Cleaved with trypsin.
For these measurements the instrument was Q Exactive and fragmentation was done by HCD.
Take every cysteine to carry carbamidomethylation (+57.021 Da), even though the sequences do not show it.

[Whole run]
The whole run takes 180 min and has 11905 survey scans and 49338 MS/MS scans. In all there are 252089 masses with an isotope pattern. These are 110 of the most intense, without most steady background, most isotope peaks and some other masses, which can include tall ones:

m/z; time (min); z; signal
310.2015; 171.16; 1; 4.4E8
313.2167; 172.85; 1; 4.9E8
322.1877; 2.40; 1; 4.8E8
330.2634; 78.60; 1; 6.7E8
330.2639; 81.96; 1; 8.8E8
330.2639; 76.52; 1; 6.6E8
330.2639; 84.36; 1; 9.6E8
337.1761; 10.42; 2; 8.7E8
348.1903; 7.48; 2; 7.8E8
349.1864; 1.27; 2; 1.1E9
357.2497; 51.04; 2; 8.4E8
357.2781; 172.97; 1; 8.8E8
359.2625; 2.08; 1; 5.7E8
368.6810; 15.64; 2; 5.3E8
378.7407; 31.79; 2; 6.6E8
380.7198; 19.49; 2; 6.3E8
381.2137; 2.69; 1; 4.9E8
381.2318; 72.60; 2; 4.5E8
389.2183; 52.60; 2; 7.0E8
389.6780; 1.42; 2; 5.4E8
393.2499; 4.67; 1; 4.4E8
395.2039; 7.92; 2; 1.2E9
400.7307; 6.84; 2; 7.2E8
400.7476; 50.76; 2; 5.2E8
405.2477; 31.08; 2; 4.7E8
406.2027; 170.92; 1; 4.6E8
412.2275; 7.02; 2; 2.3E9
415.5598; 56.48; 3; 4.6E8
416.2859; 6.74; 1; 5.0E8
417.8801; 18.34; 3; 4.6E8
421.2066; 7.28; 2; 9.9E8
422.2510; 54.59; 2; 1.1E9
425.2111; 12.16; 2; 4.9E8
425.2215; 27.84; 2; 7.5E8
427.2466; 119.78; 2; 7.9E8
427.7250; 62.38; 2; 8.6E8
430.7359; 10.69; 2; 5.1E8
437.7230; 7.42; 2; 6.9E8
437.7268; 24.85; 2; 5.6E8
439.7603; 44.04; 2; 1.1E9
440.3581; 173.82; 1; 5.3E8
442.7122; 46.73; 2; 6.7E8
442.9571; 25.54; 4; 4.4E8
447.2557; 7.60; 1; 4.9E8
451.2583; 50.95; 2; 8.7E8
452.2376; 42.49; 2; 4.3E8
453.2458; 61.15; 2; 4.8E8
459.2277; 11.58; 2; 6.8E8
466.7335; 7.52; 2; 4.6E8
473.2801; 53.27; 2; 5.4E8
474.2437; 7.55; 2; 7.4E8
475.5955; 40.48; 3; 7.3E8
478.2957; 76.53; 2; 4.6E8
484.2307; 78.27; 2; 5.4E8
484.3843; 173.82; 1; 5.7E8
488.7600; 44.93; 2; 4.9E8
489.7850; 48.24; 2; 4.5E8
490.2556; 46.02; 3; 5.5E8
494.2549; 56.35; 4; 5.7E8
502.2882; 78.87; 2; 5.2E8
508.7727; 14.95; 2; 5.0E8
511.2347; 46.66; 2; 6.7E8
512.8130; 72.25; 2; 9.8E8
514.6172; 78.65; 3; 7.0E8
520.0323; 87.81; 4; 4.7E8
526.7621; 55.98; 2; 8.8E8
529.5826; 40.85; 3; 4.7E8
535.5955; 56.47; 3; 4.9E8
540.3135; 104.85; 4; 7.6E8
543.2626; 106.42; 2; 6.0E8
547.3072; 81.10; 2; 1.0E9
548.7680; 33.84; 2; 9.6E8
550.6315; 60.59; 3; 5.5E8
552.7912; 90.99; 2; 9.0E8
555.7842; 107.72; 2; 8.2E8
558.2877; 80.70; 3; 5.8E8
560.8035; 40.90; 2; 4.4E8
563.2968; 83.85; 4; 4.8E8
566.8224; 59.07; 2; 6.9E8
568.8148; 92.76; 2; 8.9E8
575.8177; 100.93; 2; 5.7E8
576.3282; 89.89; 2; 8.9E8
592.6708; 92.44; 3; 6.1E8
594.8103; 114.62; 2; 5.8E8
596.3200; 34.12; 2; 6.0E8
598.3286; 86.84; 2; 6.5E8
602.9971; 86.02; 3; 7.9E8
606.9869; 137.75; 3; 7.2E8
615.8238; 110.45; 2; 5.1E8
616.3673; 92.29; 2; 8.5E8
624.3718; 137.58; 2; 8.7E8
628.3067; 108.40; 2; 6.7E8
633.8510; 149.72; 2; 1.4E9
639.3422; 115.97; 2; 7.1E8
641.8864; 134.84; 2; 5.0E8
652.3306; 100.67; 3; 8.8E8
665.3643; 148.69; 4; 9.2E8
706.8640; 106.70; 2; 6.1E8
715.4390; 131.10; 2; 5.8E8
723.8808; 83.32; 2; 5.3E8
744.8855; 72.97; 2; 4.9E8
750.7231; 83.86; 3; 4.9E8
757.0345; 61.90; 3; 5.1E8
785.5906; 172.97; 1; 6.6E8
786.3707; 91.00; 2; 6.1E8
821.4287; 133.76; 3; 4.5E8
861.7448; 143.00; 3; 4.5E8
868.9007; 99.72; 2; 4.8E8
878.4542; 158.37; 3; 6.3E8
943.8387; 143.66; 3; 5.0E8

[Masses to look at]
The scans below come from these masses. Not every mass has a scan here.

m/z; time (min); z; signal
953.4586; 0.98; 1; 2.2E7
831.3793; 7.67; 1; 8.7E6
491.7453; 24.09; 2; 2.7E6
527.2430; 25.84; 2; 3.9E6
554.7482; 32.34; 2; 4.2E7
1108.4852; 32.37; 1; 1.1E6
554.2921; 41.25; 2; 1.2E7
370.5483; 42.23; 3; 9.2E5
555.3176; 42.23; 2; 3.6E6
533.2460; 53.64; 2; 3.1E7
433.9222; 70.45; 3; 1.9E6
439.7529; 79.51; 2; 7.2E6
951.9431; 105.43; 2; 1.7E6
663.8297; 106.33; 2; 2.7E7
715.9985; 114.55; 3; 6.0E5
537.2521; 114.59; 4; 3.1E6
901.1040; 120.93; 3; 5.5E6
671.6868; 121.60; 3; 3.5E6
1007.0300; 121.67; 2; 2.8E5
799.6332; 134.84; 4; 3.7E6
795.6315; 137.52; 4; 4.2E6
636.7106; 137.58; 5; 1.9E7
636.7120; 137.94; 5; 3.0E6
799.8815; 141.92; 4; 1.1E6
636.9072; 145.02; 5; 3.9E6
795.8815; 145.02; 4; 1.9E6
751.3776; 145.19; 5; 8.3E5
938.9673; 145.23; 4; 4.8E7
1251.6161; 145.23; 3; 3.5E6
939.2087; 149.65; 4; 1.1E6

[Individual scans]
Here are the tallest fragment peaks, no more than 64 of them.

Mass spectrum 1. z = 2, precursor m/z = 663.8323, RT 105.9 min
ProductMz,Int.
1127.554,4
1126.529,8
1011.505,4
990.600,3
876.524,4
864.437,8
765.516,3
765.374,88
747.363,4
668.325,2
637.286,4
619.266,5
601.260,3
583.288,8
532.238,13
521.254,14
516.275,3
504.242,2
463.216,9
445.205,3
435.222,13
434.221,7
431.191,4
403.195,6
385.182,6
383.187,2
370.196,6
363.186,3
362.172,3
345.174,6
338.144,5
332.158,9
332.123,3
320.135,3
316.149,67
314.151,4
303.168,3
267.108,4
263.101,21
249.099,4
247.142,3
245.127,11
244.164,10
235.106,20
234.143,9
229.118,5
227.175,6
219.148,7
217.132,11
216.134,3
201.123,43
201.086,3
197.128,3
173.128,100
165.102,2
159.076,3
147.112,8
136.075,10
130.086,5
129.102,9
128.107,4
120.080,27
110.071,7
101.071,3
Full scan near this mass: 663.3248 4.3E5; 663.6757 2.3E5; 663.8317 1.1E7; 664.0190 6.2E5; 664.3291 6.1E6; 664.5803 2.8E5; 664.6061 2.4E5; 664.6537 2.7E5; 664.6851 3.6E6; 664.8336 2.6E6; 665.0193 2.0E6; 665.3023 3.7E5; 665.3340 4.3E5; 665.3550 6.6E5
Candidate sequences: {"SLDFVPFSAESK": 0.99}
Annotated peaks: 147.112 (y1+), 234.143 (y2+), 363.186 (y3+), 434.221 (y4+), 521.254 (y5+), 668.325 (y6+), 765.374 (y7+), 383.187 (y7++), 864.437 (y8+), 1011.505 (y9+), 1126.529 (y10+), 201.123 (b2+), 316.149 (b3+), 463.216 (b4+), 129.102 (y1-H2O+), 130.086 (y1-NH3+), 216.134 (y2-H2O+), 345.174 (y3-H2O+), 747.363 (y7-H2O+), 445.205 (b4-H2O+), 173.128 (a2+), 435.222 (a4+), 159.076 (int. SA), 197.128 (int. VP), 201.086 (int. AE), 217.132 (int. PF-CO), 219.148 (int. FV-CO), 229.118 (int. LD), 235.106 (int. FS), 245.127 (int. PF), 247.142 (int. FV), 263.101 (int. DF), 314.151 (int. PFS-H2O), 332.158 (int. PFS), 403.195 (int. PFSA), 532.238 (int. PFSAE), 619.266 (int. PFSAES), 120.080 (immonium F)

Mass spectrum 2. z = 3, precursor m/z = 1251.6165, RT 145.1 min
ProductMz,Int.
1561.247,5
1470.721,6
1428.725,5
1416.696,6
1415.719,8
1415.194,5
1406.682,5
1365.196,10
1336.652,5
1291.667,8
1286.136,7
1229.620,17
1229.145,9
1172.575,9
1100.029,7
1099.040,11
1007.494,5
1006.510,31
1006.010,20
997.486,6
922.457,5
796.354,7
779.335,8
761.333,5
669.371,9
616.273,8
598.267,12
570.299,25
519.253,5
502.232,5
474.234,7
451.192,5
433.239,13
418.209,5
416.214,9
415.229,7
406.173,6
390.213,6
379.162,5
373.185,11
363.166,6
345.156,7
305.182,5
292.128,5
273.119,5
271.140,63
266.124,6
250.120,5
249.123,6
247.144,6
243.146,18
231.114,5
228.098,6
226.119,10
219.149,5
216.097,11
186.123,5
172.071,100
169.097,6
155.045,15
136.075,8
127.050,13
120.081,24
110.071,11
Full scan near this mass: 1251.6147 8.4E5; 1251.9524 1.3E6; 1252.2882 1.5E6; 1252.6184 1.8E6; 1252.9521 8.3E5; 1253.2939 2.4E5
Candidate sequences: {"GNVFTNYQTGTILFGEPATNAQHSFFQLVHQGTK": 0.90}
Annotated peaks: 305.182 (y3+), 433.239 (y4+), 570.299 (y5+), 669.371 (y6+), 1291.667 (y11+), 1428.725 (y12+), 1006.010 (y18++), 1099.040 (y20++), 1172.575 (y21++), 172.071 (b2+), 271.140 (b3+), 418.209 (b4+), 519.253 (b5+), 796.354 (b7+), 415.229 (y4-H2O+), 416.214 (y4-NH3+), 997.486 (y18-NH3++), 1470.721 (y27-NH3++), 155.045 (b2-NH3+), 502.232 (b5-NH3+), 616.273 (b6-NH3+), 779.335 (b7-NH3+), 243.146 (a3+), 390.213 (a4+), 169.097 (int. PA), 216.097 (int. TN), 219.149 (int. VF-CO), 231.114 (int. FT-H2O), 247.144 (int. VF), 249.123 (int. FT), 266.124 (int. QH), 292.128 (int. YQ), 345.156 (int. FTN-H2O), 363.166 (int. FTN), 379.162 (int. TNY), 406.173 (int. NYQ), 110.071 (immonium H), 120.081 (immonium F), 136.075 (immonium Y), 1006.510 (y18++ M+1)

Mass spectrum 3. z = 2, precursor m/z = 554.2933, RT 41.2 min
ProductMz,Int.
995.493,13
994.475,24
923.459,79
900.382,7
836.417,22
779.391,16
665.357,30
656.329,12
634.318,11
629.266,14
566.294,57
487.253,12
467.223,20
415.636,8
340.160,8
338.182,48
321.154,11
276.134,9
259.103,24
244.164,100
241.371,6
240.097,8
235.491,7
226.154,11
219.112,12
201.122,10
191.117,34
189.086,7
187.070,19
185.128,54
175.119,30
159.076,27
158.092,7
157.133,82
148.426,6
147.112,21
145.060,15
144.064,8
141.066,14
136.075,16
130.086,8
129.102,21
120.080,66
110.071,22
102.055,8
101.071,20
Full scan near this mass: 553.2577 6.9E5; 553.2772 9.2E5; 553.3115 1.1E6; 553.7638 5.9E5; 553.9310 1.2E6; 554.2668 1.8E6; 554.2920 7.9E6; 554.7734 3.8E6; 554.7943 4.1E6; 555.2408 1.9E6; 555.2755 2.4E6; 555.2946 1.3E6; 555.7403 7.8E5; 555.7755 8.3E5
Candidate sequences: {"LASGNVVEYR": 0.99}
Annotated peaks: 175.119 (y1+), 338.182 (y2+), 467.223 (y3+), 566.294 (y4+), 665.357 (y5+), 779.391 (y6+), 836.417 (y7+), 923.459 (y8+), 185.128 (b2+), 158.092 (y1-NH3+), 321.154 (y2-NH3+), 157.133 (a2+), 244.164 (a3+), 141.066 (int. AS-H2O), 145.060 (int. SG), 159.076 (int. AS), 259.103 (int. SGN), 102.055 (immonium E), 136.075 (immonium Y)

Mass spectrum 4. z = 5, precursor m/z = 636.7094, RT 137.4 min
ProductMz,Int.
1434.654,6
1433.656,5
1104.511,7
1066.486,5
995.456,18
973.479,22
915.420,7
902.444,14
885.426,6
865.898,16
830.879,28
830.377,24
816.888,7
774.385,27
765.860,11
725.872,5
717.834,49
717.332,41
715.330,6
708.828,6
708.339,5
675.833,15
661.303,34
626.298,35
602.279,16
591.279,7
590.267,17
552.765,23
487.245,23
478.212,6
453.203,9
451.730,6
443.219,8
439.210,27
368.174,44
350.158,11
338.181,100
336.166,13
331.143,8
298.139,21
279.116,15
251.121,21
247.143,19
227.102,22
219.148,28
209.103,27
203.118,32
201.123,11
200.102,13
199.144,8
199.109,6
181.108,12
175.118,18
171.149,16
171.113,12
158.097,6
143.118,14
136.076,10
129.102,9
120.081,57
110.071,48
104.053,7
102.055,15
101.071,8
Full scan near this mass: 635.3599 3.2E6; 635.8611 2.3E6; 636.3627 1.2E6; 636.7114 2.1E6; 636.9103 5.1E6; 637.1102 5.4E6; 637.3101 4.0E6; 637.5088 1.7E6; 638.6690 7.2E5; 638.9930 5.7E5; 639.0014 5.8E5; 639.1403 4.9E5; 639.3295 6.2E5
Candidate sequences: {"MVHAPIFHVNGDDPEAVVFMAQLAHDYR": 0.99}
Annotated peaks: 175.118 (y1+), 338.181 (y2+), 453.203 (y3+), 590.267 (y4+), 661.303 (y5+), 774.385 (y6+), 902.444 (y7+), 451.730 (y7++), 973.479 (y8+), 487.245 (y8++), 552.765 (y9++), 626.298 (y10++), 675.833 (y11++), 368.174 (b3+), 439.210 (b4+), 1433.656 (b13+), 717.332 (b13++), 765.860 (b14++), 830.377 (b15++), 865.898 (b16++), 885.426 (y7-NH3+), 816.888 (y14-NH3++), 203.118 (a2+), 143.118 (int. AV-CO), 171.113 (int. AV), 171.149 (int. VV-CO), 181.108 (int. HA-CO), 199.109 (int. PE-CO), 199.144 (int. VV), 200.102 (int. AQ), 209.103 (int. HA), 219.148 (int. VF-CO), 227.102 (int. PE), 247.143 (int. VF), 251.121 (int. FM-CO), 279.116 (int. FM), 298.139 (int. PEA), 331.143 (int. MAQ), 478.212 (int. FMAQ), 101.071 (immonium Q), 102.055 (immonium E), 104.053 (immonium M), 110.071 (immonium H), 120.081 (immonium F), 136.076 (immonium Y), 717.834 (b13++ M+1), 830.879 (b15++ M+1), 1434.654 (b13+ M+1)

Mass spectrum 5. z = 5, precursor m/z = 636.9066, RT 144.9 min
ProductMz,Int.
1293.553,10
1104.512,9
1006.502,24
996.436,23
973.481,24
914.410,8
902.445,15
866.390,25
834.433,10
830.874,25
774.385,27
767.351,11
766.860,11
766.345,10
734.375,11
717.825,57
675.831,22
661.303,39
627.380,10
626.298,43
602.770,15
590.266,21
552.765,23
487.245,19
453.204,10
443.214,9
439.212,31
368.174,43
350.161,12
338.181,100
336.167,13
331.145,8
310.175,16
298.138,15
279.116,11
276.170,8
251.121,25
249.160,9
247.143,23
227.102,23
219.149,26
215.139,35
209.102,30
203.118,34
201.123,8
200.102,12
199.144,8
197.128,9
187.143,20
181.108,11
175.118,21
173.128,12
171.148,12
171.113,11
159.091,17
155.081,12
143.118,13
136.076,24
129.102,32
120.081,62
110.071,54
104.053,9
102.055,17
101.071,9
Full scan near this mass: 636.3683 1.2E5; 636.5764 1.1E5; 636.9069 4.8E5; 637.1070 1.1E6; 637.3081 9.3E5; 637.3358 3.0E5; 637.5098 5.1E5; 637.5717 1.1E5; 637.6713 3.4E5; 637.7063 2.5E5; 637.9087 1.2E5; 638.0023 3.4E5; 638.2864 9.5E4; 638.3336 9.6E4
Relative to scan 4, the neutral mass is about 0.99 Da heavier. Recurring here: that scan's y5+, y6+, y7+, y8+, y8++, y9++, y10++ and y11++. Moved by the same mass, divided by the ion's charge: scan 4's b13++ to 717.825, b14++ to 766.345, b15++ to 830.874, b16++ to 866.390.
Candidate sequences: {"MVHAPIFHVN[Deamidated]GDDPEAVVFMAQLAHDYR": 0.85, "none of these": 0.15}
Annotated peaks: 175.118 (y1+), 338.181 (y2+), 453.204 (y3+), 590.266 (y4+), 661.303 (y5+), 774.385 (y6+), 902.445 (y7+), 973.481 (y8+), 487.245 (y8++), 1104.512 (y9+), 552.765 (y9++), 626.298 (y10++), 675.831 (y11++), 368.174 (b3+), 439.212 (b4+), 717.825 (b13++), 766.345 (b14++), 830.874 (b15++), 866.390 (b16++), 443.214 (y7-NH3++), 350.161 (b3-H2O+), 203.118 (a2+), 143.118 (int. AV-CO), 171.113 (int. AV), 171.148 (int. VV-CO), 181.108 (int. HA-CO), 199.144 (int. VV), 200.102 (int. AQ), 209.102 (int. HA), 219.149 (int. VF-CO), 227.102 (int. PE), 247.143 (int. VF), 251.121 (int. FM-CO), 279.116 (int. FM), 298.138 (int. PEA), 331.145 (int. MAQ), 101.071 (immonium Q), 102.055 (immonium E), 104.053 (immonium M), 110.071 (immonium H), 120.081 (immonium F), 136.076 (immonium Y)

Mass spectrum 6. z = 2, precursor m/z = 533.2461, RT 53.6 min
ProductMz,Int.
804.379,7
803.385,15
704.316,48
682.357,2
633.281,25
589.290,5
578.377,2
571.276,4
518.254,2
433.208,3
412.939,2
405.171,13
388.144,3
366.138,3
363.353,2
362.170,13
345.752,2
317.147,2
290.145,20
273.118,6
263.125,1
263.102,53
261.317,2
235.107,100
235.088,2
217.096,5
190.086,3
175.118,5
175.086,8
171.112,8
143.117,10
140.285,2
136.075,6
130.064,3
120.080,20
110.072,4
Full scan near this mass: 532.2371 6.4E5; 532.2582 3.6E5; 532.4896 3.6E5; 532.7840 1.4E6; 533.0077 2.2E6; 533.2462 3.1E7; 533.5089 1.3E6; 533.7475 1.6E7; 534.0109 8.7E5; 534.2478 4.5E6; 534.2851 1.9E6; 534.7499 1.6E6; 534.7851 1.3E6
Candidate sequences: {"DFVAVEDRD": 0.99}
Annotated peaks: 290.145 (y2+), 405.171 (y3+), 633.281 (y5+), 317.147 (y5++), 704.316 (y6+), 803.385 (y7+), 263.102 (b2+), 362.170 (b3+), 433.208 (b4+), 273.118 (y2-NH3+), 388.144 (y3-NH3+), 235.107 (a2+), 143.117 (int. VA-CO), 171.112 (int. VA), 120.080 (immonium F)

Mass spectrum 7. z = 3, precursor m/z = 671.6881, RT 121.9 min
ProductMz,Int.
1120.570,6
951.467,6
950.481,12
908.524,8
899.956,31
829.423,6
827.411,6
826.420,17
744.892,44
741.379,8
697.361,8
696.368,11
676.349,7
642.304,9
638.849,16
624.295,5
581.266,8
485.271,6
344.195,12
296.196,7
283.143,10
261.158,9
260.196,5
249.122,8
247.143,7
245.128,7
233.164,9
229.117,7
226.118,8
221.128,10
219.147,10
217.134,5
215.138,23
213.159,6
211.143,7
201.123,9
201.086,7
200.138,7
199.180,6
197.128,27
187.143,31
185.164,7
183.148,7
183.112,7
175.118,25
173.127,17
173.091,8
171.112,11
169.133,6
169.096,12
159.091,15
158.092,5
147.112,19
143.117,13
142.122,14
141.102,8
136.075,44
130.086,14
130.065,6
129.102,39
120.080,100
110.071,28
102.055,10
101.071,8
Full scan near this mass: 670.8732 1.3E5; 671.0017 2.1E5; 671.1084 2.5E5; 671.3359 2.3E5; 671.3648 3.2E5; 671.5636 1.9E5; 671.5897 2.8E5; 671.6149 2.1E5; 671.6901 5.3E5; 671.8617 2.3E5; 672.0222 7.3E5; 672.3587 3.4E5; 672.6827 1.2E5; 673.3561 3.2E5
Candidate sequences: {"ITFYPDRPDVLATFTTR": 0.99}
Annotated peaks: 175.118 (y1+), 696.368 (y6+), 908.524 (y8+), 638.849 (y11++), 744.892 (y13++), 826.420 (y14++), 899.956 (y15++), 950.481 (y16++), 215.138 (b2+), 158.092 (y1-NH3+), 197.128 (b2-H2O+), 344.195 (b3-H2O+), 187.143 (a2+), 173.091 (int. AT), 185.164 (int. VL-CO), 213.159 (int. VL), 221.128 (int. TF-CO), 249.122 (int. TF), 581.266 (int. PDRPD), 120.080 (immonium F), 136.075 (immonium Y)

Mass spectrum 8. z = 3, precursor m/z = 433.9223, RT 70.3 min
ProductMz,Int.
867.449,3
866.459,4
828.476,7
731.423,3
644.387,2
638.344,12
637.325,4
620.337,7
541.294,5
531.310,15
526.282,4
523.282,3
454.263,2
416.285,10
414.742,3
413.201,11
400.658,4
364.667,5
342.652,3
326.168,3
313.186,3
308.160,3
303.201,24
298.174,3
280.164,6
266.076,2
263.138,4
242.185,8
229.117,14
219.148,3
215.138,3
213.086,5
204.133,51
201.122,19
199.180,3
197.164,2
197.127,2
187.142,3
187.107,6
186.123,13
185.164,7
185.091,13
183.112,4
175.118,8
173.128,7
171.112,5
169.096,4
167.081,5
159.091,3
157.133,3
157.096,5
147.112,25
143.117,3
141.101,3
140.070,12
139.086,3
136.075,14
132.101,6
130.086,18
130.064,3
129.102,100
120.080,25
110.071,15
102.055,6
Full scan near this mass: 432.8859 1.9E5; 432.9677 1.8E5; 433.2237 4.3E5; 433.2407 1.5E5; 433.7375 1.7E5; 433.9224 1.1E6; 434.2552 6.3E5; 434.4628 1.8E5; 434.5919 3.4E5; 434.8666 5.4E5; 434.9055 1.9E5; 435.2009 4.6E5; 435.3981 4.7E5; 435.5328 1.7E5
Candidate sequences: {"ETLKPSLDLVGK": 0.99}
Annotated peaks: 147.112 (y1+), 204.133 (y2+), 303.201 (y3+), 416.285 (y4+), 531.310 (y5+), 644.387 (y6+), 731.423 (y7+), 828.476 (y8+), 414.742 (y8++), 129.102 (y1-H2O+), 130.086 (y1-NH3+), 186.123 (y2-H2O+), 187.107 (y2-NH3+), 213.086 (b2-H2O+), 326.168 (b3-H2O+), 454.263 (b4-H2O+), 638.344 (b6-H2O+), 866.459 (b8-H2O+), 867.449 (b8-NH3+), 102.055 (a1+), 280.164 (int. PSL-H2O), 298.174 (int. PSL), 313.186 (int. KPS), 413.201 (int. PSLD), 526.282 (int. PSLDL)

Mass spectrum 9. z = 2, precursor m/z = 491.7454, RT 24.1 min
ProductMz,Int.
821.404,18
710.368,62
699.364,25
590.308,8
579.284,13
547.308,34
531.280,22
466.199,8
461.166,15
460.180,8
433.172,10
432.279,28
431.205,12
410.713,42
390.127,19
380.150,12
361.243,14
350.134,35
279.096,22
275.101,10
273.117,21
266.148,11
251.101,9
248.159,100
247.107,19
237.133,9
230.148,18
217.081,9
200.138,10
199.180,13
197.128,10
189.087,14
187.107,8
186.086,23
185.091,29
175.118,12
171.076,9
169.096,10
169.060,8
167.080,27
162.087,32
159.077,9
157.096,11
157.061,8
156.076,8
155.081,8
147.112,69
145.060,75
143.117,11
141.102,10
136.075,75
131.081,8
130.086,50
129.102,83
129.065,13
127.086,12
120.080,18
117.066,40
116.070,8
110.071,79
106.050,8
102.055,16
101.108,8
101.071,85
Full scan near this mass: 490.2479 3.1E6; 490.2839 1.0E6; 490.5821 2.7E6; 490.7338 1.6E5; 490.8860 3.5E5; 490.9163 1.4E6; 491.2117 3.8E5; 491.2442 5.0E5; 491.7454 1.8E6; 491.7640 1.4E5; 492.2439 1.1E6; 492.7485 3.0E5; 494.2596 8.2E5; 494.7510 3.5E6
Candidate sequences: {"SGQYDAITK": 0.99}
Annotated peaks: 147.112 (y1+), 248.159 (y2+), 361.243 (y3+), 432.279 (y4+), 547.308 (y5+), 710.368 (y6+), 145.060 (b2+), 273.117 (b3+), 129.102 (y1-H2O+), 130.086 (y1-NH3+), 230.148 (y2-H2O+), 821.404 (y7-NH3+), 410.713 (y7-H2O++), 117.066 (a2+), 186.086 (int. GQ), 251.101 (int. YD-CO), 279.096 (int. YD), 350.134 (int. YDA), 101.071 (immonium Q), 101.108 (immonium K), 136.075 (immonium Y)

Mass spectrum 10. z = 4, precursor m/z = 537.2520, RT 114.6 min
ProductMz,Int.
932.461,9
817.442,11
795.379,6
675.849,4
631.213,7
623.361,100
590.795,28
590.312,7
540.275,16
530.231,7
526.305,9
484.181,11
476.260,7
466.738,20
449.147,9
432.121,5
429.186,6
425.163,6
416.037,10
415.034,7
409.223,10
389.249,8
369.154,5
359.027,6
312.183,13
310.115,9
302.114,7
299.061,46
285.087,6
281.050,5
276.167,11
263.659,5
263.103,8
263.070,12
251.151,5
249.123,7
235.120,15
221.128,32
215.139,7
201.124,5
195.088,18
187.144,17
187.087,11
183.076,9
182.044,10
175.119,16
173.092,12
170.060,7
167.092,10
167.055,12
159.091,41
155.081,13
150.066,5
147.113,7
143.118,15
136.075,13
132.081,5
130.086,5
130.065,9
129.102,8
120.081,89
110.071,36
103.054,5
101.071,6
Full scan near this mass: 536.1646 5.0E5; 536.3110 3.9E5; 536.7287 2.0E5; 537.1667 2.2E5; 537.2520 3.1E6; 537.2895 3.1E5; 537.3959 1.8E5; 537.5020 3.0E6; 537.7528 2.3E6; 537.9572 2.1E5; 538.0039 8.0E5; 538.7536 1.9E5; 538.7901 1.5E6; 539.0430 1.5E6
Candidate sequences: {"EAWDM[Oxidation]FGITFDGHPHLTR": 0.99}
Annotated peaks: 175.119 (y1+), 276.167 (y2+), 389.249 (y3+), 526.305 (y4+), 263.659 (y4++), 623.361 (y5+), 312.183 (y5++), 817.442 (y7+), 409.223 (y7++), 932.461 (y8+), 466.738 (y8++), 540.275 (y9++), 590.795 (y10++), 675.849 (y12++), 183.076 (b2-H2O+), 369.154 (b3-H2O+), 484.181 (b4-H2O+), 631.213 (b5-H2O+), 173.092 (a2+), 167.092 (int. GH-CO), 187.144 (int. IT-CO), 195.088 (int. GH), 215.139 (int. IT), 221.128 (int. TF-CO), 235.120 (int. HP), 249.123 (int. TF), 251.151 (int. HL), 263.070 (int. DM[Oxidation]), 263.103 (int. FD), 302.114 (int. WD), 310.115 (int. DGH), 449.147 (int. WDM[Oxidation]), 110.071 (immonium H), 120.081 (immonium F), 159.091 (immonium W)

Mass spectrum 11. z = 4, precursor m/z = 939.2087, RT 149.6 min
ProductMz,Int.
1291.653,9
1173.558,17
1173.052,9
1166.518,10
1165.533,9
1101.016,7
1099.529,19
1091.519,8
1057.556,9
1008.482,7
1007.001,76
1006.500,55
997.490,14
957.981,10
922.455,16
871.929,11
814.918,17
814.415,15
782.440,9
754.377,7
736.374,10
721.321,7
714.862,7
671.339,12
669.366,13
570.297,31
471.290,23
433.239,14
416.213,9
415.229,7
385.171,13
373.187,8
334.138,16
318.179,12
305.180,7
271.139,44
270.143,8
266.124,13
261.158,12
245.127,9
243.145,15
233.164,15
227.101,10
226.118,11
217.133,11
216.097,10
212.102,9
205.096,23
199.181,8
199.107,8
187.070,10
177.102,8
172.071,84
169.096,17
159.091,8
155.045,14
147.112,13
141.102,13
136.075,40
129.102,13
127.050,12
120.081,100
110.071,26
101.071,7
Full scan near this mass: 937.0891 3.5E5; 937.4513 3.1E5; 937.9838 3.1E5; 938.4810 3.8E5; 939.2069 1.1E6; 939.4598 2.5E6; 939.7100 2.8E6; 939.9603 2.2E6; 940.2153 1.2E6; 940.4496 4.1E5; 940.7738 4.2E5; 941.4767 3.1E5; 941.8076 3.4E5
Compared with scan 2, the neutral mass is about 0.98 Da heavier. Recurring here: scan 2's b2+, b3+, y3+, y4+, y5+ and y6+. Shifted by that mass, divided by the ion's charge: that scan's y18++ to 1006.500, y20++ to 1099.529.
Candidate sequences: {"GNVFTNYQTGTILFGEPATN[Deamidated]AQHSFFQLVHQGTK": 0.80, "GNVFTNYQTGTILFGEPATNAQ[Deamidated]HSFFQLVHQGTK": 0.10}
Annotated peaks under the best match: 147.112 (y1+), 305.180 (y3+), 433.239 (y4+), 570.297 (y5+), 669.366 (y6+), 814.415 (y14++), 871.929 (y15++), 922.455 (y16++), 957.981 (y17++), 1006.500 (y18++), 671.339 (y18+++), 1099.529 (y20++), 172.071 (b2+), 271.139 (b3+), 129.102 (y1-H2O+), 415.229 (y4-H2O+), 416.213 (y4-NH3+), 997.490 (y18-H2O++), 155.045 (b2-NH3+), 1165.533 (b11-H2O+), 243.145 (a3+), 141.102 (int. PA-CO), 169.096 (int. PA), 177.102 (int. FG-CO), 187.070 (int. GE), 199.107 (int. EP-CO), 205.096 (int. FG), 216.097 (int. TN), 227.101 (int. EP), 233.164 (int. LF-CO), 261.158 (int. LF), 266.124 (int. QH), 270.143 (int. PAT), 318.179 (int. LFG), 334.138 (int. FGE), 385.171 (int. PATN[Deamidated]), 101.071 (immonium Q), 110.071 (immonium H), 120.081 (immonium F), 136.075 (immonium Y), 814.918 (y14++ M+1), 1007.001 (y18++ M+1)

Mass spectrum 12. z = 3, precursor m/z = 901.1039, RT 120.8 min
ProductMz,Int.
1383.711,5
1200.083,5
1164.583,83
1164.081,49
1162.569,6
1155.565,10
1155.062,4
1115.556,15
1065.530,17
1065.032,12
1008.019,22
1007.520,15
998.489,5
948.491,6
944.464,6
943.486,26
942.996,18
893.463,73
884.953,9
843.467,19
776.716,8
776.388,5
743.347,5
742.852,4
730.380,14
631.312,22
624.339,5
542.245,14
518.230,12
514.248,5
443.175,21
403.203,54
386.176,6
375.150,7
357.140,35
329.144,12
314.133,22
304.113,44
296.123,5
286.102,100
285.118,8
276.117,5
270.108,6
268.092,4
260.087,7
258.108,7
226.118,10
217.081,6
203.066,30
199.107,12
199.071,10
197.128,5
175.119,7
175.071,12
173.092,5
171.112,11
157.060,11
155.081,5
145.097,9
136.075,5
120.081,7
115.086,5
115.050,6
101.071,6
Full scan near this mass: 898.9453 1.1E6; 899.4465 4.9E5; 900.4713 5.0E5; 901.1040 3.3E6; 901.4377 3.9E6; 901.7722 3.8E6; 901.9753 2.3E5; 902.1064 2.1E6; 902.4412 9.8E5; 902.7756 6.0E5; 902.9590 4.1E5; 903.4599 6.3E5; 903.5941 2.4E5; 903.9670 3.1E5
Candidate sequences: {"SDTAPTDEVPQRLEFGDLVIDNGGR": 0.99}
Annotated peaks: 175.119 (y1+), 403.203 (y4+), 518.230 (y5+), 631.312 (y6+), 730.380 (y7+), 843.467 (y8+), 893.463 (y16++), 942.996 (y17++), 1007.520 (y18++), 1065.032 (y19++), 1115.556 (y20++), 1164.081 (y21++), 203.066 (b2+), 304.113 (b3+), 375.150 (b4+), 386.176 (y4-NH3+), 998.489 (y10-NH3+), 884.953 (y16-NH3++), 1155.565 (y21-NH3++), 286.102 (b3-H2O+), 357.140 (b4-H2O+), 175.071 (a2+), 276.117 (a3+), 115.050 (int. GG), 145.097 (int. TA-CO), 155.081 (int. TA-H2O), 171.112 (int. PT-CO), 173.092 (int. TA), 197.128 (int. VP), 199.071 (int. DT-H2O), 199.107 (int. PT), 217.081 (int. DT), 226.118 (int. PQ), 296.123 (int. PTD-H2O), 314.133 (int. PTD), 443.175 (int. PTDE), 542.245 (int. PTDEV), 101.071 (immonium Q), 120.081 (immonium F), 1008.019 (y18++ M+1), 1065.530 (y19++ M+1), 1164.583 (y21++ M+1)

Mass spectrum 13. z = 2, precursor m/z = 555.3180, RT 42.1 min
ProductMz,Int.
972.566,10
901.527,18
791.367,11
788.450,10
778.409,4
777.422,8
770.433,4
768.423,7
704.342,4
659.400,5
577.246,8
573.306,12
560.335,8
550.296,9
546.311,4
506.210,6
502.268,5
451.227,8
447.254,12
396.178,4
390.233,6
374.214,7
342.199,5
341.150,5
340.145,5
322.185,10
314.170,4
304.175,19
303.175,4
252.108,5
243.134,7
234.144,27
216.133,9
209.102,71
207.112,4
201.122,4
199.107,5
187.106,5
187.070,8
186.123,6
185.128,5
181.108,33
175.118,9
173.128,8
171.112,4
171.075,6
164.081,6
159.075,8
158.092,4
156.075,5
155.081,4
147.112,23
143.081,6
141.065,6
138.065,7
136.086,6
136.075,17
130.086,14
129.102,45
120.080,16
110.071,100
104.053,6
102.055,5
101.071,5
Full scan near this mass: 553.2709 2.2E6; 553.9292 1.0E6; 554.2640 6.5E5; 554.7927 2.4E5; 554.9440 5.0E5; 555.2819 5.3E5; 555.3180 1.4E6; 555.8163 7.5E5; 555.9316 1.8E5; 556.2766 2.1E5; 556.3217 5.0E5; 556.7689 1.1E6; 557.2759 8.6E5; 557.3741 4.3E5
Candidate sequences: {"HAIEVLGGVSK": 0.99}
Annotated peaks: 147.112 (y1+), 234.144 (y2+), 390.233 (y4+), 447.254 (y5+), 560.335 (y6+), 659.400 (y7+), 788.450 (y8+), 901.527 (y9+), 972.566 (y10+), 209.102 (b2+), 322.185 (b3+), 451.227 (b4+), 550.296 (b5+), 777.422 (b8+), 129.102 (y1-H2O+), 130.086 (y1-NH3+), 216.133 (y2-H2O+), 770.433 (y8-H2O+), 304.175 (b3-H2O+), 181.108 (a2+), 546.311 (precursor-H2O++), 171.112 (int. LG), 185.128 (int. AI), 187.106 (int. VS), 243.134 (int. IE), 314.170 (int. AIE), 342.199 (int. IEV), 102.055 (immonium E), 110.071 (immonium H)

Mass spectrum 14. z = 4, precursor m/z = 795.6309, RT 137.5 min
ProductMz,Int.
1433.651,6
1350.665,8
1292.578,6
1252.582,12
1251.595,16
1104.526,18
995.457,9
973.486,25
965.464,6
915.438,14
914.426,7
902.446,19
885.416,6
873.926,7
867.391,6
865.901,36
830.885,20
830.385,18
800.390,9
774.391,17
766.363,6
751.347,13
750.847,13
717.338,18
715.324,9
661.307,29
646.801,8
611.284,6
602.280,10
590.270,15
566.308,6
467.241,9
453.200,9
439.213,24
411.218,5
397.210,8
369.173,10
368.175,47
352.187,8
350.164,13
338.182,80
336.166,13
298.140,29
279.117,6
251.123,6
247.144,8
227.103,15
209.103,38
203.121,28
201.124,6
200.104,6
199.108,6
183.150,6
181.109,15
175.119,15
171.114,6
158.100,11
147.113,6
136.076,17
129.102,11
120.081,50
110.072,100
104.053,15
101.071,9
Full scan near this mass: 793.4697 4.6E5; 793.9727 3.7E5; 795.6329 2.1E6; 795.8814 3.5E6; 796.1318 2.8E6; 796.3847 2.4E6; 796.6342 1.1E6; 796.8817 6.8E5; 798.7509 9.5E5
Same neutral mass as scan 4, in a different charge state and at about the same time. Shared peaks include scan 4's b16++, y1+, y2+, y4+, y5+, y6+, y7+ and y8+.
Candidate sequences: {"MVHAPIFHVNGDDPEAVVFMAQLAHDYR": 0.99}
Annotated peaks: 175.119 (y1+), 338.182 (y2+), 590.270 (y4+), 661.307 (y5+), 774.391 (y6+), 902.446 (y7+), 973.486 (y8+), 1104.526 (y9+), 1251.595 (y10+), 1350.665 (y11+), 368.175 (b3+), 439.213 (b4+), 467.241 (b8++), 1433.651 (b13+), 717.338 (b13++), 830.385 (b15++), 865.901 (b16++), 915.438 (b17++), 885.416 (y7-NH3+), 350.164 (b3-H2O+), 203.121 (a2+), 411.218 (a4+), 171.114 (int. AV), 181.109 (int. HA-CO), 199.108 (int. PE-CO), 200.104 (int. AQ), 209.103 (int. HA), 227.103 (int. PE), 247.144 (int. VF), 251.123 (int. FM-CO), 279.117 (int. FM), 298.140 (int. PEA), 397.210 (int. PEAV), 101.071 (immonium Q), 104.053 (immonium M), 110.072 (immonium H), 120.081 (immonium F), 136.076 (immonium Y), 830.885 (b15++ M+1)

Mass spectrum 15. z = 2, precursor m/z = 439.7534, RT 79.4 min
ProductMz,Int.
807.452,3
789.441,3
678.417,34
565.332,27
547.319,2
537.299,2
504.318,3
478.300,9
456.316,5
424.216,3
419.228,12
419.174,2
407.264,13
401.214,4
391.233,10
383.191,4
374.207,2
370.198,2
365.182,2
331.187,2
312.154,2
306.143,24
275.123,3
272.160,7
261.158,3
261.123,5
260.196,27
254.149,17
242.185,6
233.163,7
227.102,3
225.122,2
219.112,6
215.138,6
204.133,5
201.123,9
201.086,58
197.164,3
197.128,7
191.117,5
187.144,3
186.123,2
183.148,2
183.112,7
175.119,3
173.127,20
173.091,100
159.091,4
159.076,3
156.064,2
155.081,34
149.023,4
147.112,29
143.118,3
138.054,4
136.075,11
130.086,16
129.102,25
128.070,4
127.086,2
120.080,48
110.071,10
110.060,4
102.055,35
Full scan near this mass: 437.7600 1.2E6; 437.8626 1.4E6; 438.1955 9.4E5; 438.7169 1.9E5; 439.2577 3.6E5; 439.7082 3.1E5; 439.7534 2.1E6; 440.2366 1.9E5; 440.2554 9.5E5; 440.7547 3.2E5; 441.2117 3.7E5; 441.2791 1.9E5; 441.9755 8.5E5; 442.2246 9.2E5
Candidate sequences: {"AELSAFLK": 0.99}
Annotated peaks: 147.112 (y1+), 260.196 (y2+), 407.264 (y3+), 478.300 (y4+), 565.332 (y5+), 678.417 (y6+), 807.452 (y7+), 201.086 (b2+), 129.102 (y1-H2O+), 130.086 (y1-NH3+), 242.185 (y2-H2O+), 547.319 (y5-H2O+), 789.441 (y7-H2O+), 383.191 (b4-H2O+), 173.091 (a2+), 159.076 (int. SA), 173.127 (int. LS-CO), 183.112 (int. LS-H2O), 191.117 (int. AF-CO), 201.123 (int. LS), 219.112 (int. AF), 233.163 (int. FL-CO), 254.149 (int. LSA-H2O), 261.158 (int. FL), 272.160 (int. LSA), 306.143 (int. SAF), 419.228 (int. LSAF), 102.055 (immonium E), 120.080 (immonium F)

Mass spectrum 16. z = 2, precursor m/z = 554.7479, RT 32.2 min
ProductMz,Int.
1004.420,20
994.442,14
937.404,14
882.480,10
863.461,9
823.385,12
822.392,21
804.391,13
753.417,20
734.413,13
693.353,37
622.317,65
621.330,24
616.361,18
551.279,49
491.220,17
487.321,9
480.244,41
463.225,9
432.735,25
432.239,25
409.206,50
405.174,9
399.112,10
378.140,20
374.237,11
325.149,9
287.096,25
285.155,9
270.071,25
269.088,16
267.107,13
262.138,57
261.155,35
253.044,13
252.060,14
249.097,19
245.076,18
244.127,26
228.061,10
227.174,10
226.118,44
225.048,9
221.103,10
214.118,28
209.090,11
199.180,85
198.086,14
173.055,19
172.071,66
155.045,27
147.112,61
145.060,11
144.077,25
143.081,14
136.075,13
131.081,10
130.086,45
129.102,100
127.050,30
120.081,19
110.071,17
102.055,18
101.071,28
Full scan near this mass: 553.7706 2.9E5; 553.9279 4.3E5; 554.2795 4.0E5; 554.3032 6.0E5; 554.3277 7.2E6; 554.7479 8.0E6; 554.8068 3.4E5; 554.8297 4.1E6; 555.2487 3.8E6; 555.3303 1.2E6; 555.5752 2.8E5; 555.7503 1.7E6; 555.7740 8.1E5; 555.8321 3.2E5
Candidate sequences: {"NGDEAAAAFDK": 0.99}
Annotated peaks: 147.112 (y1+), 262.138 (y2+), 409.206 (y3+), 480.244 (y4+), 551.279 (y5+), 622.317 (y6+), 693.353 (y7+), 822.392 (y8+), 994.442 (y10+), 172.071 (b2+), 287.096 (b3+), 129.102 (y1-H2O+), 130.086 (y1-NH3+), 244.127 (y2-H2O+), 804.391 (y8-H2O+), 155.045 (b2-NH3+), 269.088 (b3-H2O+), 270.071 (b3-NH3+), 399.112 (b4-NH3+), 144.077 (a2+), 143.081 (int. AA), 145.060 (int. GD-CO), 173.055 (int. GD), 214.118 (int. AAA), 245.076 (int. DE), 285.155 (int. AAAA), 405.174 (int. AAFD), 102.055 (immonium E), 120.081 (immonium F)

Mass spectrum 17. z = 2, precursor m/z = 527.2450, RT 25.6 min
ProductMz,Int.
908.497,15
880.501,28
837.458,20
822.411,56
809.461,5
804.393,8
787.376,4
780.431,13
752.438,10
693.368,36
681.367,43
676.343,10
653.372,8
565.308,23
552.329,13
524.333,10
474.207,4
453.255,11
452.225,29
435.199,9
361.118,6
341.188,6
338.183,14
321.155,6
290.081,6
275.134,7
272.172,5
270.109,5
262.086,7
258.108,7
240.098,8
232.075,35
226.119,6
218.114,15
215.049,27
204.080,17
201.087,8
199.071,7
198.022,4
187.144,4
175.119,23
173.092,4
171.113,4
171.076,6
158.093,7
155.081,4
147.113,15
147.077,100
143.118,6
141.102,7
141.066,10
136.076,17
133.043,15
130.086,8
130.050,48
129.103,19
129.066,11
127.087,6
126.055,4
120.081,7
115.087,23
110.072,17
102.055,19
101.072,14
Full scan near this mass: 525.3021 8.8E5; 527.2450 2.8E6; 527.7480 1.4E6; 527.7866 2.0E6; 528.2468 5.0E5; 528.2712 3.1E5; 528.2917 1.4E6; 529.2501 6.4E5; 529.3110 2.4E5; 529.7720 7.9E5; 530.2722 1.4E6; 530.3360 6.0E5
Candidate sequences: {"ACEQINYR": 0.99}
Annotated peaks: 175.119 (y1+), 338.183 (y2+), 452.225 (y3+), 565.308 (y4+), 693.368 (y5+), 822.411 (y6+), 232.075 (b2+), 361.118 (b3+), 158.093 (y1-NH3+), 321.155 (y2-NH3+), 435.199 (y3-NH3+), 676.343 (y5-NH3+), 804.393 (y6-H2O+), 204.080 (a2+), 101.072 (immonium Q), 102.055 (immonium E), 133.043 (immonium C(cam)), 136.076 (immonium Y)

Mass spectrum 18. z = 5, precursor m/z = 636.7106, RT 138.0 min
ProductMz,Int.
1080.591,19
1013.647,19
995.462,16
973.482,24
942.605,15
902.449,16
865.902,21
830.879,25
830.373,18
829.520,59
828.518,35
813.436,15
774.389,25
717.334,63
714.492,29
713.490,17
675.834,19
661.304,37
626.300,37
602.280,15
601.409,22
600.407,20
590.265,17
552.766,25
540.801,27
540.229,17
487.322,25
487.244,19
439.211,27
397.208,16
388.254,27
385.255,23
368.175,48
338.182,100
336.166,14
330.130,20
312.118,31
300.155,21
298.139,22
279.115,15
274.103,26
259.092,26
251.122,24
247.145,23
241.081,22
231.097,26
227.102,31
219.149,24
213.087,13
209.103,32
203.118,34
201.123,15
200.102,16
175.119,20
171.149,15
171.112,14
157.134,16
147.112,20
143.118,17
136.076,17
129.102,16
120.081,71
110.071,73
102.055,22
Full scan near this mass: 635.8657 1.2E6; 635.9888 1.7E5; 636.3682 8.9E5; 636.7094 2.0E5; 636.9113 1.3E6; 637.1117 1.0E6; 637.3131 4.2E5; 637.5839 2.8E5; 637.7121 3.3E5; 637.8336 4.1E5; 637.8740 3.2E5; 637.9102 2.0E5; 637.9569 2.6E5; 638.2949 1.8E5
Same precursor as scan 4. Recurring here: that scan's y5+, y6+, y7+, y8+, y8++, y9++, y10++ and y11++.
Candidate sequences: {"MVHAPIFHVNGDDPEAVVFMAQLAHDYR": 0.99}
Annotated peaks: 175.119 (y1+), 338.182 (y2+), 590.265 (y4+), 661.304 (y5+), 774.389 (y6+), 902.449 (y7+), 973.482 (y8+), 487.244 (y8++), 552.766 (y9++), 626.300 (y10++), 675.834 (y11++), 368.175 (b3+), 439.211 (b4+), 717.334 (b13++), 865.902 (b16++), 203.118 (a2+), 143.118 (int. AV-CO), 171.112 (int. AV), 200.102 (int. AQ), 209.103 (int. HA), 213.087 (int. DP), 219.149 (int. VF-CO), 227.102 (int. PE), 247.145 (int. VF), 251.122 (int. FM-CO), 279.115 (int. FM), 298.139 (int. PEA), 300.155 (int. EAV), 397.208 (int. PEAV), 102.055 (immonium E), 110.071 (immonium H), 120.081 (immonium F), 136.076 (immonium Y)

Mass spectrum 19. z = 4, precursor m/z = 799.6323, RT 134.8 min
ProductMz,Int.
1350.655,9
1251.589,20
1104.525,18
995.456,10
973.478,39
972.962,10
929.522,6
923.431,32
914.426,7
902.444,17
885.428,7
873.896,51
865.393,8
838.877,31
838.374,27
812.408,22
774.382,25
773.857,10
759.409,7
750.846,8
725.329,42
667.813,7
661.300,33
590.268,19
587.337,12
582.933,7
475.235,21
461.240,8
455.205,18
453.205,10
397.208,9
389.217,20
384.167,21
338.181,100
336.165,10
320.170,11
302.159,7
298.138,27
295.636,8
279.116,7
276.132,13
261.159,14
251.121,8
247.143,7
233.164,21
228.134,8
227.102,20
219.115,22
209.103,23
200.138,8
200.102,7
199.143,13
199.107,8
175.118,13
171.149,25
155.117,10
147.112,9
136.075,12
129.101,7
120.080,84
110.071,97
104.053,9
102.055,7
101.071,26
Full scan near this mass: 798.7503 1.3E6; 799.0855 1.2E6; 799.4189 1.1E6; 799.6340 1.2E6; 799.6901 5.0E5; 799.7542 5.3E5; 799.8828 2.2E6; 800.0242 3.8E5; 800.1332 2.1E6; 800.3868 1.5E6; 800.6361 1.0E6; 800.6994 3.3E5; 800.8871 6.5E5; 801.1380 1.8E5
Relative to scan 18, this peptide measures about 15.98 Da heavier. Recurring here: scan 18's y1+, y2+, y4+, y5+, y6+, y7+ and y8+. Shifted by that mass, divided by the ion's charge: scan 18's b3+ to 384.167, b4+ to 455.205, b13++ to 725.329, b16++ to 873.896.
Candidate sequences: {"M[Oxidation]VHAPIFHVNGDDPEAVVFMAQLAHDYR": 0.99}
Annotated peaks: 175.118 (y1+), 338.181 (y2+), 453.205 (y3+), 590.268 (y4+), 295.636 (y4++), 661.300 (y5+), 774.382 (y6+), 902.444 (y7+), 973.478 (y8+), 1104.525 (y9+), 1251.589 (y10+), 1350.655 (y11+), 914.426 (y24+++), 384.167 (b3+), 455.205 (b4+), 812.408 (b7+), 475.235 (b8++), 667.813 (b12++), 725.329 (b13++), 773.857 (b14++), 838.374 (b15++), 873.896 (b16++), 582.933 (b16+++), 923.431 (b17++), 972.962 (b18++), 320.170 (y2-H2O+), 885.428 (y7-NH3+), 865.393 (b16-NH3++), 219.115 (a2+), 171.149 (int. VV-CO), 199.107 (int. PE-CO), 199.143 (int. VV), 200.102 (int. AQ), 209.103 (int. HA), 227.102 (int. PE), 233.164 (int. IF-CO), 247.143 (int. VF), 251.121 (int. FM-CO), 261.159 (int. IF), 279.116 (int. FM), 298.138 (int. PEA), 397.208 (int. PEAV), 101.071 (immonium Q), 102.055 (immonium E), 104.053 (immonium M), 110.071 (immonium H), 120.080 (immonium F), 136.075 (immonium Y), 838.877 (b15++ M+1)

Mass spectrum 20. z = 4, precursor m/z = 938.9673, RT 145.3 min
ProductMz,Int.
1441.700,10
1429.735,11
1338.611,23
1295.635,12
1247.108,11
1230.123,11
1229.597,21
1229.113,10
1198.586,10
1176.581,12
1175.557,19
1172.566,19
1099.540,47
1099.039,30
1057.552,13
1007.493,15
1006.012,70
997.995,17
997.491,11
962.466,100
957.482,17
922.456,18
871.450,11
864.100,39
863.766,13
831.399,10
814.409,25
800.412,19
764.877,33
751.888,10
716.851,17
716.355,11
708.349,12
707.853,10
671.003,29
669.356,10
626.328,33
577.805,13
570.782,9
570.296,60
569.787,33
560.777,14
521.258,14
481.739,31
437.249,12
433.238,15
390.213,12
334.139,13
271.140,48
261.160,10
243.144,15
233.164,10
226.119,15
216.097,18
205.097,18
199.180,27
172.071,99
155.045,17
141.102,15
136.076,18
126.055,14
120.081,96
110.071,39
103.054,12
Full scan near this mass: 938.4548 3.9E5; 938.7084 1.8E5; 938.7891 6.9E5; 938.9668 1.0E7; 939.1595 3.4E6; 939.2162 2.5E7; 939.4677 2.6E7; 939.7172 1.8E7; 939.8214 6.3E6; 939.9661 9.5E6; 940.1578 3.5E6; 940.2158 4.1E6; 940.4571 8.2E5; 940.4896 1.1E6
Same neutral mass as scan 2, in a different charge state and at about the same time. Shared peaks include scan 2's b2+, b3+, y4+, y5+, y6+, y18++, y20++ and y21++.
Candidate sequences: {"GNVFTNYQTGTILFGEPATNAQHSFFQLVHQGTK": 0.90}
Annotated peaks: 433.238 (y4+), 570.296 (y5+), 669.356 (y6+), 814.409 (y14++), 871.450 (y15++), 957.482 (y17++), 1006.012 (y18++), 671.003 (y18+++), 1099.039 (y20++), 1172.566 (y21++), 1229.113 (y22++), 172.071 (b2+), 271.140 (b3+), 997.491 (y18-NH3++), 155.045 (b2-NH3+), 243.144 (a3+), 205.097 (int. FG), 216.097 (int. TN), 233.164 (int. LF-CO), 261.160 (int. LF), 334.139 (int. FGE), 110.071 (immonium H), 120.081 (immonium F), 136.076 (immonium Y), 997.995 (y18-NH3++ M+1), 1099.540 (y20++ M+1)

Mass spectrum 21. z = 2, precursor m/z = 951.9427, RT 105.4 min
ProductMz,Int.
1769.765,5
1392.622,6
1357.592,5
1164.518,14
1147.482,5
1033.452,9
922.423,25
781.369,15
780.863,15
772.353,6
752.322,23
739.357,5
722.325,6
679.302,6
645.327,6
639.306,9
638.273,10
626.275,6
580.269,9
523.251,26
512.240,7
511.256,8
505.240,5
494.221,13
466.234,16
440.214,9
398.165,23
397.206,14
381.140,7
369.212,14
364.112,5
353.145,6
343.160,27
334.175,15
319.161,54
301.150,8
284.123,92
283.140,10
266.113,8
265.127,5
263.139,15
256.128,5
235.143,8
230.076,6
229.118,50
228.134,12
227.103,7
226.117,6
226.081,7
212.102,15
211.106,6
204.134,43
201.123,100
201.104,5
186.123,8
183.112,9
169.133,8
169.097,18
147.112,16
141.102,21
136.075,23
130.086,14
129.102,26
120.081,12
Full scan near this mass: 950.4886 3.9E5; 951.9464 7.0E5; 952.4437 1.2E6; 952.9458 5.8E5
Candidate sequences: {"DLNPADINQGINDGFN[Deamidated]GK": 0.99}
Annotated peaks: 147.112 (y1+), 204.134 (y2+), 319.161 (y3+), 466.234 (y4+), 523.251 (y5+), 638.273 (y6+), 752.322 (y7+), 922.423 (y9+), 1164.518 (y11+), 639.306 (y12++), 1392.622 (y13+), 780.863 (y15++), 229.118 (b2+), 343.160 (b3+), 440.214 (b4+), 511.256 (b5+), 626.275 (b6+), 739.357 (b7+), 129.102 (y1-H2O+), 130.086 (y1-NH3+), 186.123 (y2-H2O+), 301.150 (y3-H2O+), 1033.452 (y10-NH3+), 1147.482 (y11-NH3+), 772.353 (y15-NH3++), 211.106 (b2-H2O+), 494.221 (b5-NH3+), 722.325 (b7-NH3+), 201.123 (a2+), 141.102 (int. PA-CO), 169.097 (int. PA), 212.102 (int. NP), 228.134 (int. LN), 230.076 (int. ND), 283.140 (int. NPA), 284.123 (int. PAD), 397.206 (int. PADI), 398.165 (int. NPAD), 120.081 (immonium F), 781.369 (y15++ M+1)

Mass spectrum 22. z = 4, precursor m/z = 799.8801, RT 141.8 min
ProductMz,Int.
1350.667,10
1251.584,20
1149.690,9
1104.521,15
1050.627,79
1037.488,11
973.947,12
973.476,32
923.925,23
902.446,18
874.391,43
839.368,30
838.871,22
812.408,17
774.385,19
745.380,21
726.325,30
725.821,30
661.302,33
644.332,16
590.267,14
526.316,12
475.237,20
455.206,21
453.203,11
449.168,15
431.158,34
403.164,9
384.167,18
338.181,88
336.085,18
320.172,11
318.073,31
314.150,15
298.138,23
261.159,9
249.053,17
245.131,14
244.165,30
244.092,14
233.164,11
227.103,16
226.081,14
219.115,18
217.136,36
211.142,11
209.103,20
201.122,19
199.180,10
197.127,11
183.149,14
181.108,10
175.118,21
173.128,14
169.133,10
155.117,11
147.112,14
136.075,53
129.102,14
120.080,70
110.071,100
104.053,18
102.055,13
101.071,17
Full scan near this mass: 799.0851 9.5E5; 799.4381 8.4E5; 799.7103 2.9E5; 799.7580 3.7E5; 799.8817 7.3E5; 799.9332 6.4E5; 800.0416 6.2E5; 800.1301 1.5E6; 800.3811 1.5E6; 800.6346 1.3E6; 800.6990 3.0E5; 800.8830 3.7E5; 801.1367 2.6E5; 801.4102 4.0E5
Relative to scan 19, the neutral mass is about 0.99 Da heavier. Recurring here: scan 19's y4+, y5+, y6+, y7+, y8+, y9+, y10+ and y11+. Moved by the same mass, divided by the ion's charge: scan 19's b13++ to 725.821, b15++ to 838.871, b16++ to 874.391, b17++ to 923.925.
Candidate sequences: {"M[Oxidation]VHAPIFHVN[Deamidated]GDDPEAVVFMAQLAHDYR": 0.75, "MVH[Oxidation]APIFHVN[Deamidated]GDDPEAVVFMAQLAHDYR": 0.15}
Annotated peaks under the best match: 175.118 (y1+), 338.181 (y2+), 453.203 (y3+), 590.267 (y4+), 661.302 (y5+), 774.385 (y6+), 902.446 (y7+), 973.476 (y8+), 1104.521 (y9+), 1251.584 (y10+), 1350.667 (y11+), 384.167 (b3+), 455.206 (b4+), 812.408 (b7+), 475.237 (b8++), 725.821 (b13++), 838.871 (b15++), 874.391 (b16++), 923.925 (b17++), 320.172 (y2-H2O+), 219.115 (a2+), 181.108 (int. HA-CO), 183.149 (int. PI-CO), 209.103 (int. HA), 211.142 (int. PI), 227.103 (int. PE), 233.164 (int. IF-CO), 261.159 (int. IF), 298.138 (int. PEA), 101.071 (immonium Q), 102.055 (immonium E), 104.053 (immonium M), 110.071 (immonium H), 120.080 (immonium F), 136.075 (immonium Y), 726.325 (b13++ M+1), 839.368 (b15++ M+1)

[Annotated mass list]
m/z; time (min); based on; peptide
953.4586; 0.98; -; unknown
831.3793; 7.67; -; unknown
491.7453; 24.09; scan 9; SGQYDAITK
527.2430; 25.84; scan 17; ACEQINYR
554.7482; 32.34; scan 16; NGDEAAAAFDK
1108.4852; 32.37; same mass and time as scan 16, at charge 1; NGDEAAAAFDK
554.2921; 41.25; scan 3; LASGNVVEYR
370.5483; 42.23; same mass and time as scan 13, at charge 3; HAIEVLGGVSK
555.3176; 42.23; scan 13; HAIEVLGGVSK
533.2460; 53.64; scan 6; DFVAVEDRD
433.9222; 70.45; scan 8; ETLKPSLDLVGK
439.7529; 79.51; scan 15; AELSAFLK
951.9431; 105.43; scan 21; DLNPADINQGINDGFN[Deamidated]GK
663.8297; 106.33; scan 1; SLDFVPFSAESK
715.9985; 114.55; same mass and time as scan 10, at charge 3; EAWDM[Oxidation]FGITFDGHPHLTR
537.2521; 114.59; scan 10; EAWDM[Oxidation]FGITFDGHPHLTR
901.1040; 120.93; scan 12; SDTAPTDEVPQRLEFGDLVIDNGGR
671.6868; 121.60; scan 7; ITFYPDRPDVLATFTTR
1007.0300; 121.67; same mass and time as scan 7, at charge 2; ITFYPDRPDVLATFTTR
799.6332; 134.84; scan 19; M[Oxidation]VHAPIFHVNGDDPEAVVFMAQLAHDYR
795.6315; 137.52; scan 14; MVHAPIFHVNGDDPEAVVFMAQLAHDYR
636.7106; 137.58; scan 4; MVHAPIFHVNGDDPEAVVFMAQLAHDYR
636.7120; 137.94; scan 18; MVHAPIFHVNGDDPEAVVFMAQLAHDYR
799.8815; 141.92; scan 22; M[Oxidation]VHAPIFHVN[Deamidated]GDDPEAVVFMAQLAHDYR (site uncertain)
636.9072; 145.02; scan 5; MVHAPIFHVN[Deamidated]GDDPEAVVFMAQLAHDYR
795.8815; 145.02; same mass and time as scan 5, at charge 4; MVHAPIFHVN[Deamidated]GDDPEAVVFMAQLAHDYR
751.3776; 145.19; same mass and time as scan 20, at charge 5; GNVFTNYQTGTILFGEPATNAQHSFFQLVHQGTK
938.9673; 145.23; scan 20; GNVFTNYQTGTILFGEPATNAQHSFFQLVHQGTK
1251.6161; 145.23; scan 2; GNVFTNYQTGTILFGEPATNAQHSFFQLVHQGTK
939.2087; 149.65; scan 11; GNVFTNYQTGTILFGEPATN[Deamidated]AQHSFFQLVHQGTK (site uncertain)